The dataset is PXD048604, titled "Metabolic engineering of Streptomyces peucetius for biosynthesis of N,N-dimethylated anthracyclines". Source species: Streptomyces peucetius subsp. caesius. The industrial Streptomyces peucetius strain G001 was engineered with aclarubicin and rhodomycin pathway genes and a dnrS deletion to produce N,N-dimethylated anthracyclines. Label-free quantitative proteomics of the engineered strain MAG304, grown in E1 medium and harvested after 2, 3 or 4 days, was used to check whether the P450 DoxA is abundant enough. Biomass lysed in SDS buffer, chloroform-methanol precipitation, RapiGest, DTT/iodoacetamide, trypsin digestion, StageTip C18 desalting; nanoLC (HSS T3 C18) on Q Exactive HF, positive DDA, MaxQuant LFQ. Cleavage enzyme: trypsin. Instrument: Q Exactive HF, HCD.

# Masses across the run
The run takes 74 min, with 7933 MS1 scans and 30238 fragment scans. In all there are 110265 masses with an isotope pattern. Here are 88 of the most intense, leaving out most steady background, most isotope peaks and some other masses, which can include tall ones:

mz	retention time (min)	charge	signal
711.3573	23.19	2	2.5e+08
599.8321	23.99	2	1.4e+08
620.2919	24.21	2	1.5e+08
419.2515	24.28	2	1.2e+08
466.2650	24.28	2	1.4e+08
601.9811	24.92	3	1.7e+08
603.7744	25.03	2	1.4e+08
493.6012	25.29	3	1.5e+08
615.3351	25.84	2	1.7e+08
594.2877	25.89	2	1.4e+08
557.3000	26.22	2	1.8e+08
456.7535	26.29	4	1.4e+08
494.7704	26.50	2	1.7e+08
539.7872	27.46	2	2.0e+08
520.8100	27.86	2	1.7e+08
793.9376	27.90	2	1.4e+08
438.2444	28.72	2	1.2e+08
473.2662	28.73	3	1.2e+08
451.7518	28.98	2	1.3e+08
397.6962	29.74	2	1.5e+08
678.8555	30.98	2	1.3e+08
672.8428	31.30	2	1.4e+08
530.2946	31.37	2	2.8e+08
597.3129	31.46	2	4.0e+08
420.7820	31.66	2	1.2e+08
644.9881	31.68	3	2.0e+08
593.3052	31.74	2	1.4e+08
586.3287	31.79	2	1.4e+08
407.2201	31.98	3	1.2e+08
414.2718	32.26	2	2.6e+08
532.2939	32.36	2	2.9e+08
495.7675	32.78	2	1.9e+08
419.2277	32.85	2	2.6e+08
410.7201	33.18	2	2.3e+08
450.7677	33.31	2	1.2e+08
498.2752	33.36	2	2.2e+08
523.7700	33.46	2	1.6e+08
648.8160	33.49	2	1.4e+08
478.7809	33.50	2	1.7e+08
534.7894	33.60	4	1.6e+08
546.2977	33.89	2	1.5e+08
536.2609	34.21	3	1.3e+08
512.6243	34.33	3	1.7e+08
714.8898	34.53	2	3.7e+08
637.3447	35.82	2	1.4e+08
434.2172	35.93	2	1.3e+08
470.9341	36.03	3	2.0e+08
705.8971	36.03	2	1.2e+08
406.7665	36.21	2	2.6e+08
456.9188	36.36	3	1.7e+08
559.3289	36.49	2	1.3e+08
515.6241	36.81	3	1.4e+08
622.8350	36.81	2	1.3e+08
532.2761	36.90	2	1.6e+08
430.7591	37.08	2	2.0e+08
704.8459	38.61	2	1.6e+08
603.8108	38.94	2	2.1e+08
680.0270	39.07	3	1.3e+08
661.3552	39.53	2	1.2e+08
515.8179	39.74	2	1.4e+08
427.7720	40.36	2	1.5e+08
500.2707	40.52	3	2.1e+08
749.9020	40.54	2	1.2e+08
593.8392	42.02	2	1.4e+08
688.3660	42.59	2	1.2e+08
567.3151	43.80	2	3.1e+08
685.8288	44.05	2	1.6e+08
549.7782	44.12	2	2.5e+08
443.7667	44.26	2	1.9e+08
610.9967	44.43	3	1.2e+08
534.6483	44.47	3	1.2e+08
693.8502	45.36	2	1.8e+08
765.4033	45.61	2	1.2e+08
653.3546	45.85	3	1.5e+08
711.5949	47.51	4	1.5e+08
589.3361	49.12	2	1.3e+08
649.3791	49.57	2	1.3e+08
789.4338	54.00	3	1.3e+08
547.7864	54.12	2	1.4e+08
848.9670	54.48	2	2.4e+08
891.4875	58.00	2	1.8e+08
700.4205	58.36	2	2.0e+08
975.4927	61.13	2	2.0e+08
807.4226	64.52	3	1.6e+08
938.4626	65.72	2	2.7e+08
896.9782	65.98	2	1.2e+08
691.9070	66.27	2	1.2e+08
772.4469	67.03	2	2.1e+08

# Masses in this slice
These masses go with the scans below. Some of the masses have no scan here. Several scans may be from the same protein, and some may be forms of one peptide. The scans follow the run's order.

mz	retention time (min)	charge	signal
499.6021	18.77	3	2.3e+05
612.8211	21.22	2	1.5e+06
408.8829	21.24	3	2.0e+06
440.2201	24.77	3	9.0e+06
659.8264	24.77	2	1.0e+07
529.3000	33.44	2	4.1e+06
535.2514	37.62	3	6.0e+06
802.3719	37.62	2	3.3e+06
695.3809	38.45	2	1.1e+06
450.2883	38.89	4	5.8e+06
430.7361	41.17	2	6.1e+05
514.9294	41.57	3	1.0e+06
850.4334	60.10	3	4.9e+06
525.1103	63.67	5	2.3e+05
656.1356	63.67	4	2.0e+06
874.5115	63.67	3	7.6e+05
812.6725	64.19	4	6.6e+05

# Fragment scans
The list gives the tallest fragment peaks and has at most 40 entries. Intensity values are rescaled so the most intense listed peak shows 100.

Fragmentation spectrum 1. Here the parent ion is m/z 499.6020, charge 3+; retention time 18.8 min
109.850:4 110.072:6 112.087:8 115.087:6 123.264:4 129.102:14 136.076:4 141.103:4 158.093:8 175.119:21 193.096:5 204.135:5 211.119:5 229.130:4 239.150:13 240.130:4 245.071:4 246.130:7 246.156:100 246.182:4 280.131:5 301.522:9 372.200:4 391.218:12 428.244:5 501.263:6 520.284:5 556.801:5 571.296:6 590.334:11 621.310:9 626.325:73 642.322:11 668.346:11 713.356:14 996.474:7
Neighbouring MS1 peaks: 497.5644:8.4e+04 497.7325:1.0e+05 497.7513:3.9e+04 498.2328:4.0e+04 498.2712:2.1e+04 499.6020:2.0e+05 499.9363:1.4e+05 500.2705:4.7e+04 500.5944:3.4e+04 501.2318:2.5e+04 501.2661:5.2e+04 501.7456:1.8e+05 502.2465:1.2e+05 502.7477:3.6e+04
Proposed sequence: VREGAEAVARPDAR
Conf.: 99%
Labelled peaks:
109.850 4 none
110.072 6 none
112.087 8 Imm-R-NH3
115.087 6 none
123.264 4 none
129.102 14 none
136.076 4 none
141.103 4 none
158.093 8 y1-NH3
175.119 21 y1
193.096 5 none
204.135 5 none
211.119 5 none
229.130 4 y2-NH3
239.150 13 b2-NH3
240.130 4 none
245.071 4 none
246.130 7 none
246.156 100 y2
246.182 4 none
280.131 5 none
301.522 9 none
372.200 4 none
391.218 12 none
428.244 5 y8^2+
501.263 6 none
520.284 5 b10^2+
556.801 5 y11^2+
571.296 6 none
590.334 11 none
621.310 9 y12^2+
626.325 73 b12^2+
642.322 11 b6
668.346 11 y6-NH3
713.356 14 b7
996.474 7 none

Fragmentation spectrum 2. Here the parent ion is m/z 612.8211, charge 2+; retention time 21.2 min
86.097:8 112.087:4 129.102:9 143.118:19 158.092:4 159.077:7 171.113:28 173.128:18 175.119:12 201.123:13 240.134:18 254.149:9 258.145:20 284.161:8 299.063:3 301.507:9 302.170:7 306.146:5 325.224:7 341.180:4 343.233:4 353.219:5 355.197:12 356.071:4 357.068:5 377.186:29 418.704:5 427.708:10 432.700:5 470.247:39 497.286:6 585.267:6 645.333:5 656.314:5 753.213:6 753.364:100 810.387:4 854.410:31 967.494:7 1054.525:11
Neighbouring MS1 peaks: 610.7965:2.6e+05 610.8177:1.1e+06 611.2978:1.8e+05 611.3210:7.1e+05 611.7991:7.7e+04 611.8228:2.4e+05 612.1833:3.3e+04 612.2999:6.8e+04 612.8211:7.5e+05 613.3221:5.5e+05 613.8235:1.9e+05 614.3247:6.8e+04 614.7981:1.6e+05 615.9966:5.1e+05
Proposed sequence: VASLTPADHASR
Conf.: 99%
Labelled peaks:
86.097 8 Imm-L/I
112.087 4 Imm-R-NH3
129.102 9 none
143.118 19 a2
158.092 4 y1-NH3
159.077 7 internal AS
171.113 28 b2
173.128 18 internal SL-CO
175.119 12 y1
201.123 13 internal SL
240.134 18 b3-H2O
254.149 9 none
258.145 20 b3
284.161 8 internal SLT-H2O
299.063 3 none
301.507 9 none
302.170 7 internal SLT
306.146 5 none
325.224 7 none
341.180 4 none
343.233 4 none
353.219 5 b4-H2O
355.197 12 none
356.071 4 none
357.068 5 none
377.186 29 y7^2+
418.704 5 y8-H2O^2+
427.708 10 y8^2+
432.700 5 none
470.247 39 y4
497.286 6 none
585.267 6 y5
645.333 5 none
656.314 5 y6
753.213 6 none
753.364 100 y7
810.387 4 none
854.410 31 y8
967.494 7 y9
1054.525 11 y10

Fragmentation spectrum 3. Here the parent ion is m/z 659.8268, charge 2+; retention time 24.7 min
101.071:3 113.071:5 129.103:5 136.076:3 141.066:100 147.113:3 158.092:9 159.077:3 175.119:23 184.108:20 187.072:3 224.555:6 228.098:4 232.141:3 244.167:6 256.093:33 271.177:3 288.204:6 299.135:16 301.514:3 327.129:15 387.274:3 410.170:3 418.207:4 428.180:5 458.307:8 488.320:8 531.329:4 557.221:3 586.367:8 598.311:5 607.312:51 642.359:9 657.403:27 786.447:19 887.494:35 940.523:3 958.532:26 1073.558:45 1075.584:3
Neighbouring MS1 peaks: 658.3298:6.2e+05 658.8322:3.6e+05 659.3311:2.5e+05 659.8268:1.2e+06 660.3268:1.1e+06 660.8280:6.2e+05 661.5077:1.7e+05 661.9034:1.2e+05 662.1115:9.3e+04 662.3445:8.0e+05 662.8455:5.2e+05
Proposed sequence: DEDAAEGVATALR isolated at M+1
Conf.: 90%
Labelled peaks:
101.071 3 none
113.071 5 none
129.103 5 none
136.076 3 none
141.066 100 none
147.113 3 none
158.092 9 y1-NH3
159.077 3 none
175.119 23 y1
184.108 20 none
187.072 3 none
224.555 6 none
228.098 4 none
232.141 3 none
244.167 6 none
256.093 33 none
271.177 3 y2-NH3
288.204 6 y2
299.135 16 none
301.514 3 none
327.129 15 none
387.274 3 none
410.170 3 none
418.207 4 none
428.180 5 none
458.307 8 none
488.320 8 none
531.329 4 y5
557.221 3 none
586.367 8 none
598.311 5 none
607.312 51 none
642.359 9 none
657.403 27 none
786.447 19 none
887.494 35 y9
940.523 3 y10-H2O
958.532 26 y10
1073.558 45 y11
1075.584 3 none

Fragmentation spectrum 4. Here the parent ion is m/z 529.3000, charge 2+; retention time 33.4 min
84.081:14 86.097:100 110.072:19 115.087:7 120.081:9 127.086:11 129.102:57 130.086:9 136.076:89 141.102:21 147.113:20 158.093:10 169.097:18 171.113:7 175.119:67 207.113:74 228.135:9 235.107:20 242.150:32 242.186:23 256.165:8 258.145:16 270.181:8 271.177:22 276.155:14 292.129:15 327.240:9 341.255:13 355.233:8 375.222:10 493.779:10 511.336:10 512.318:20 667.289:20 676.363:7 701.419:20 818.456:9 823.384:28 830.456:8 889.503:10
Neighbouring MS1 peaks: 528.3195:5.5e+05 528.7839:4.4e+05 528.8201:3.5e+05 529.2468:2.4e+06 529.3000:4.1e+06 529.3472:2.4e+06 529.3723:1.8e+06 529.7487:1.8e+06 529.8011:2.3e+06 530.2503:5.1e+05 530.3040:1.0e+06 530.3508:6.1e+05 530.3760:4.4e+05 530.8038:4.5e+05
Proposed sequence: APAELAGLSTK
Conf.: 90%
Labelled peaks:
84.081 14 Imm-K-NH3
86.097 100 Imm-L/I
110.072 19 none
115.087 7 none
120.081 9 none
127.086 11 none
129.102 57 y1-H2O
130.086 9 y1-NH3
136.076 89 none
141.102 21 a2
147.113 20 y1
158.093 10 none
169.097 18 b2
171.113 7 none
175.119 67 none
207.113 74 none
228.135 9 none
235.107 20 none
242.150 32 internal LAG
242.186 23 none
256.165 8 none
258.145 16 internal GLS
270.181 8 none
271.177 22 none
276.155 14 none
292.129 15 none
327.240 9 none
341.255 13 none
355.233 8 internal LAGL
375.222 10 none
493.779 10 y10^2+
511.336 10 none
512.318 20 none
667.289 20 none
676.363 7 none
701.419 20 none
818.456 9 y8
823.384 28 none
830.456 8 none
889.503 10 y9

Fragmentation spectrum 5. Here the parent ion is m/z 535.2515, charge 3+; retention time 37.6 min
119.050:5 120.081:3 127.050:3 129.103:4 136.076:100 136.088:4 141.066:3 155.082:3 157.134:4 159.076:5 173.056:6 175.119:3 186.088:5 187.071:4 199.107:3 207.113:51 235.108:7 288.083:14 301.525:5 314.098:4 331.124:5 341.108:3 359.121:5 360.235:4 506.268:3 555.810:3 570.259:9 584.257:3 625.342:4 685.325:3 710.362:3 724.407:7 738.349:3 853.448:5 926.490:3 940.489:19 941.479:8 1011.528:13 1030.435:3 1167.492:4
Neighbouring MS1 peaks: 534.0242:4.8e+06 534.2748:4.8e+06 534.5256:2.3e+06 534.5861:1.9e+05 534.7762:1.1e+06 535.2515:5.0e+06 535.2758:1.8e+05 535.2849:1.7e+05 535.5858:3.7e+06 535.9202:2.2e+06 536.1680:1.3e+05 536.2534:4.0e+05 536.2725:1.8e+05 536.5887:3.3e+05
Proposed sequence: AYGDDAASEVREHLA
Conf.: 90%
Labelled peaks:
119.050 5 none
120.081 3 none
127.050 3 none
129.103 4 none
136.076 100 Imm-Y
136.088 4 none
141.066 3 internal AS-H2O
155.082 3 none
157.134 4 none
159.076 5 internal AS
173.056 6 internal GD
175.119 3 none
186.088 5 none
187.071 4 internal DA
199.107 3 none
207.113 51 a2
235.108 7 b2
288.083 14 internal GDD
301.525 5 none
314.098 4 none
331.124 5 none
341.108 3 none
359.121 5 internal GDDA
360.235 4 none
506.268 3 y9^2+
555.810 3 none
570.259 9 none
584.257 3 none
625.342 4 y5
685.325 3 y13^2+
710.362 3 none
724.407 7 y6
738.349 3 none
853.448 5 y7
926.490 3 none
940.489 19 y8
941.479 8 none
1011.528 13 y9
1030.435 3 none
1167.492 4 none

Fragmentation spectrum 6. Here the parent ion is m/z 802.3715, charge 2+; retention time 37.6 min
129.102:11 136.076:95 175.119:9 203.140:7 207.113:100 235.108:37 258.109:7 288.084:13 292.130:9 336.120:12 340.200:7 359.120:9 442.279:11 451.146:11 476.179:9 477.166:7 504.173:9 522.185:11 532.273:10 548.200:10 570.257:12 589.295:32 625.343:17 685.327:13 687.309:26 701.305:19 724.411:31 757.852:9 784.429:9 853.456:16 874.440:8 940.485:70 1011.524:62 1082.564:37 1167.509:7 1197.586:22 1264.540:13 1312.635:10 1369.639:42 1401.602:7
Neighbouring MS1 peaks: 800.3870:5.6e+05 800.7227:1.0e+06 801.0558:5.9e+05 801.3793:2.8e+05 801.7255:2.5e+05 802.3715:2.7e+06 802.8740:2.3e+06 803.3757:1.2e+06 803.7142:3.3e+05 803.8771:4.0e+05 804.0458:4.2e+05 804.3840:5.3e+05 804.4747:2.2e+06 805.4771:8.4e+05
The same neutral mass as scan 5, in a different charge state and at about the same time. Shared peaks include scan 5's b2, y5, y6, y7, y8, y9 and y13^2+.
Proposed sequence: AYGDDAASEVREHLA
Conf.: 99%
Labelled peaks:
129.102 11 none
136.076 95 Imm-Y
175.119 9 none
203.140 7 y2
207.113 100 a2
235.108 37 b2
258.109 7 internal DAA
288.084 13 internal GDD
292.130 9 b3
336.120 12 internal YGD
340.200 7 y3
359.120 9 internal GDDA
442.279 11 none
451.146 11 internal YGDD
476.179 9 none
477.166 7 none
504.173 9 b5-H2O
522.185 11 b5
532.273 10 none
548.200 10 none
570.257 12 none
589.295 32 none
625.343 17 y5
685.327 13 y13^2+
687.309 26 none
701.305 19 b13^2+
724.411 31 y6
757.852 9 b14^2+
784.429 9 none
853.456 16 y7
874.440 8 none
940.485 70 y8
1011.524 62 y9
1082.564 37 y10
1167.509 7 none
1197.586 22 y11
1264.540 13 b12
1312.635 10 none
1369.639 42 y13
1401.602 7 b13

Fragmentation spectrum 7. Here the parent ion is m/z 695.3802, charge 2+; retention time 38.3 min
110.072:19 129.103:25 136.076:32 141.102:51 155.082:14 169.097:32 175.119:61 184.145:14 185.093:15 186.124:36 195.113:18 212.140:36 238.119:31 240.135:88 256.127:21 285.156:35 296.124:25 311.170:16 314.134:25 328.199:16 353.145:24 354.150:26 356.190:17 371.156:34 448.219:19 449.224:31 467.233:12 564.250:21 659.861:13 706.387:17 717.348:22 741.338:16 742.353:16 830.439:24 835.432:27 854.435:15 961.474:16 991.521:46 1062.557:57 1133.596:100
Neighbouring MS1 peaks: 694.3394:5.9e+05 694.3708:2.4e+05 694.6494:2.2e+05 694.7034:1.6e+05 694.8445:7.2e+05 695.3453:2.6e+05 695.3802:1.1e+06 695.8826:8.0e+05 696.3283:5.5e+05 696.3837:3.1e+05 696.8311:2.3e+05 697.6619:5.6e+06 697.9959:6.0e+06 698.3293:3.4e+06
Proposed sequence: AK(cam)AAGVEAVVFDR
Conf.: 70%
From: Large ribosomal subunit protein uL18 (rplR, A0ABY6IA56), if the peptide is right
Labelled peaks:
110.072 19 none
129.103 25 none
136.076 32 none
141.102 51 none
155.082 14 none
169.097 32 none
175.119 61 y1
184.145 14 none
185.093 15 none
186.124 36 none
195.113 18 none
212.140 36 none
238.119 31 none
240.135 88 b2-NH3
256.127 21 none
285.156 35 none
296.124 25 none
311.170 16 b3-NH3
314.134 25 none
328.199 16 b3
353.145 24 none
354.150 26 none
356.190 17 none
371.156 34 none
448.219 19 none
449.224 31 none
467.233 12 none
564.250 21 none
659.861 13 y12^2+
706.387 17 y6
717.348 22 none
741.338 16 none
742.353 16 none
830.439 24 none
835.432 27 y7
854.435 15 none
961.474 16 none
991.521 46 y9
1062.557 57 y10
1133.596 100 y11

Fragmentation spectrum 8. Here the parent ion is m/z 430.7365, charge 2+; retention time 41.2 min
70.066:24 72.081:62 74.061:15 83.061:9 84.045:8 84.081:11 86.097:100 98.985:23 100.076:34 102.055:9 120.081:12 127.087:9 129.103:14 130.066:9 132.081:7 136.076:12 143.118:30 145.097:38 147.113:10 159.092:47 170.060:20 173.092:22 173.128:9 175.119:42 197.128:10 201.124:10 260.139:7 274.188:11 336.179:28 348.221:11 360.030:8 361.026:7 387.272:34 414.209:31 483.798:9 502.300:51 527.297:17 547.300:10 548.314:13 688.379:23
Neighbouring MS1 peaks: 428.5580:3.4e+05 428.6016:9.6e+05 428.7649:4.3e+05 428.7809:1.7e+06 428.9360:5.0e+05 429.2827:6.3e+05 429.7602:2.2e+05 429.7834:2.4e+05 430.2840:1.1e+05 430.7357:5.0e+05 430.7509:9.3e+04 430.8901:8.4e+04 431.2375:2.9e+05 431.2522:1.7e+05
Proposed sequence: ATWDLVR
Conf.: 98%
From: ABC transporter ATP-binding protein (OGH68_08335, A0ABY6I3D5)
Labelled peaks:
70.066 24 none
72.081 62 Imm-V
74.061 15 Imm-T
83.061 9 none
84.045 8 none
84.081 11 none
86.097 100 Imm-L/I
98.985 23 none
100.076 34 none
102.055 9 none
120.081 12 none
127.087 9 none
129.103 14 none
130.066 9 none
132.081 7 none
136.076 12 none
143.118 30 none
145.097 38 a2
147.113 10 none
159.092 47 Imm-W
170.060 20 none
173.092 22 b2
173.128 9 none
175.119 42 y1
197.128 10 none
201.124 10 none
260.139 7 none
274.188 11 y2
336.179 28 y5-NH3^2+
348.221 11 none
360.030 8 none
361.026 7 none
387.272 34 y3
414.209 31 none
483.798 9 none
502.300 51 y4
527.297 17 none
547.300 10 none
548.314 13 none
688.379 23 y5

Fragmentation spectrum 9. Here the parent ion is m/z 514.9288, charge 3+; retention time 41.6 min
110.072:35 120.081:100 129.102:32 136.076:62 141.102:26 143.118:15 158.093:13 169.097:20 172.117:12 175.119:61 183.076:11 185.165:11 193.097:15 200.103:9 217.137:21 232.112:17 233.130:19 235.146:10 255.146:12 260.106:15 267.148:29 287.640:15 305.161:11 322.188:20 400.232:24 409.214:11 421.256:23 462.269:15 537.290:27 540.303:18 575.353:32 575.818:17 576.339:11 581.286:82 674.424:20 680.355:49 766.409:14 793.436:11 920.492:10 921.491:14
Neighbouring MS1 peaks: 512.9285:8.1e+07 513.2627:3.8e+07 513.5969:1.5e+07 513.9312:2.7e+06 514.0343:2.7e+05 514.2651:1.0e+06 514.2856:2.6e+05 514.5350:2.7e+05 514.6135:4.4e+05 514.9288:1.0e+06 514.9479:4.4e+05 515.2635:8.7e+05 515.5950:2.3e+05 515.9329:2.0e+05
Proposed sequence: GYKQDGTLVC(cam)VFR
Conf.: 99%
From: MaoC family dehydratase (OGH68_31130, A0ABY6IHU3)
Labelled peaks:
110.072 35 none
120.081 100 Imm-F
129.102 32 none
136.076 62 Imm-Y
141.102 26 none
143.118 15 none
158.093 13 y1-NH3
169.097 20 none
172.117 12 none
175.119 61 y1
183.076 11 none
185.165 11 none
193.097 15 a2
200.103 9 none
217.137 21 none
232.112 17 internal VC(cam)-CO
233.130 19 none
235.146 10 none
255.146 12 none
260.106 15 internal VC(cam)
267.148 29 none
287.640 15 none
305.161 11 y2-NH3
322.188 20 y2
400.232 24 none
409.214 11 none
421.256 23 y3
462.269 15 none
537.290 27 none
540.303 18 none
575.353 32 none
575.818 17 none
576.339 11 none
581.286 82 y4
674.424 20 none
680.355 49 y5
766.409 14 none
793.436 11 y6
920.492 10 none
921.491 14 none

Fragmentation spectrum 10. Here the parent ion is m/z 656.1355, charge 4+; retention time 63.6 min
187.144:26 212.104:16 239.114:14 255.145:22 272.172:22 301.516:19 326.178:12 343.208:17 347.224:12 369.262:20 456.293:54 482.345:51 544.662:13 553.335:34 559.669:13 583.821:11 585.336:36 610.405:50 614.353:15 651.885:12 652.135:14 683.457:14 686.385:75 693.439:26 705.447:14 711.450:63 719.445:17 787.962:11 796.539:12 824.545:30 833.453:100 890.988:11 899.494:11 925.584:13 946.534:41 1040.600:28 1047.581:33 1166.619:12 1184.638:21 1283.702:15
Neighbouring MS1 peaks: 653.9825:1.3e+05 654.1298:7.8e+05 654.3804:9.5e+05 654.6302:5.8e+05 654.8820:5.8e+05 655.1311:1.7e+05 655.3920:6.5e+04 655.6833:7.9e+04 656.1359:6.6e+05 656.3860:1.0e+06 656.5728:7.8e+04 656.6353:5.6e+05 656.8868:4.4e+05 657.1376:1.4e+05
Proposed sequence: RLVLQTITDKGIVHTLFTEIAPR
Conf.: 99%
From: Large ribosomal subunit protein bL17 (rplQ, A0ABY6IA28)
Labelled peaks:
187.144 26 none
212.104 16 none
239.114 14 internal HT
255.145 22 y2-NH3
272.172 22 y2
301.516 19 none
326.178 12 y3-NH3
343.208 17 y3
347.224 12 b6-H2O^2+
369.262 20 b3
456.293 54 y4
482.345 51 b4
544.662 13 none
553.335 34 none
559.669 13 none
583.821 11 y10-H2O^2+
585.336 36 y5
610.405 50 b5
614.353 15 none
651.885 12 prec-NH3^4+
652.135 14 prec-NH3^4+ M+1
683.457 14 a6
686.385 75 y6
693.439 26 b6-H2O
705.447 14 none
711.450 63 b6
719.445 17 b13^2+
787.962 11 b14^2+
796.539 12 a7
824.545 30 b7
833.453 100 y7
890.988 11 y16-NH3^2+
899.494 11 y16^2+
925.584 13 b8
946.534 41 y8
1040.600 28 b9
1047.581 33 y9
1166.619 12 y10-H2O
1184.638 21 y10
1283.702 15 y11

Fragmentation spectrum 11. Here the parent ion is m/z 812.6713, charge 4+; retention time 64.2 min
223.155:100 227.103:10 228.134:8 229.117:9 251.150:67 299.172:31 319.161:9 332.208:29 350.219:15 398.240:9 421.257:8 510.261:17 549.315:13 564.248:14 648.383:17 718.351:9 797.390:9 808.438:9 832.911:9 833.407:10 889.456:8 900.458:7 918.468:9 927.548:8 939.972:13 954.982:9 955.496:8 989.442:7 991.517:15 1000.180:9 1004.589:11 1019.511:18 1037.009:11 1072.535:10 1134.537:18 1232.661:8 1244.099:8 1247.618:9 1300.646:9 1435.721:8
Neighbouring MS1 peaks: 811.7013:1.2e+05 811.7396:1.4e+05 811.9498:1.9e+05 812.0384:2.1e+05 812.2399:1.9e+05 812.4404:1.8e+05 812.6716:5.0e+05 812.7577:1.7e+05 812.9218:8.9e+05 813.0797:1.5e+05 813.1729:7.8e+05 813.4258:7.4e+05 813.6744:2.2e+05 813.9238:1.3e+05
Proposed sequence: HIVAQVIDDIAGHTLASASTLDTSIRGGEGDK
Conf.: 99%
From: Large ribosomal subunit protein uL18 (rplR, A0ABY6IA56)
Labelled peaks:
223.155 100 a2
227.103 10 none
228.134 8 internal QV
229.117 9 internal ID
251.150 67 b2
299.172 31 internal VAQ
319.161 9 y3
332.208 29 b3-H2O
350.219 15 b3
398.240 9 internal VAQV
421.257 8 b4
510.261 17 y10^2+
549.315 13 b5
564.248 14 none
648.383 17 b6
718.351 9 y7
797.390 9 y16^2+
808.438 9 none
832.911 9 y17^2+
833.407 10 y17^2+ M+1
889.456 8 y18^2+
900.458 7 y27^3+
918.468 9 y9
927.548 8 none
939.972 13 y19^2+
954.982 9 none
955.496 8 none
989.442 7 none
991.517 15 b9
1000.180 9 none
1004.589 11 none
1019.511 18 y10
1037.009 11 y21^2+
1072.535 10 y22^2+
1134.537 18 y11
1232.661 8 b12
1244.099 8 y25^2+
1247.618 9 y12
1300.646 9 y26^2+
1435.721 8 y14

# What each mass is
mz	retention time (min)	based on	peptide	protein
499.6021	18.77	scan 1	VREGAEAVARPDAR	-
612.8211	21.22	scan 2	VASLTPADHASR	-
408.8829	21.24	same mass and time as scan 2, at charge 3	VASLTPADHASR	-
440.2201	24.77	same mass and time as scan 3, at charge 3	DEDAAEGVATALR isolated at M+1	-
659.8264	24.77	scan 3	DEDAAEGVATALR isolated at M+1	-
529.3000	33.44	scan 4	APAELAGLSTK	-
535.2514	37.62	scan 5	AYGDDAASEVREHLA	-
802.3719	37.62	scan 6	AYGDDAASEVREHLA	-
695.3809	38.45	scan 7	AK(cam)AAGVEAVVFDR (uncertain)	rplR, if the peptide is right
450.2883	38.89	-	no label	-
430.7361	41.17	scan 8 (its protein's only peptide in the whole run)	ATWDLVR	ABC transporter ATP-binding protein (A0ABY6I3D5) (rests on one peptide)
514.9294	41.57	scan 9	GYKQDGTLVC(cam)VFR	MaoC family dehydratase (A0ABY6IHU3)
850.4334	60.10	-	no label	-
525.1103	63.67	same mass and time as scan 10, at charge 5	RLVLQTITDKGIVHTLFTEIAPR	rplQ
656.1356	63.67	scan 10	RLVLQTITDKGIVHTLFTEIAPR	rplQ
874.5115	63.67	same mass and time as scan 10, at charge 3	RLVLQTITDKGIVHTLFTEIAPR	rplQ
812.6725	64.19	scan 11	HIVAQVIDDIAGHTLASASTLDTSIRGGEGDK	rplR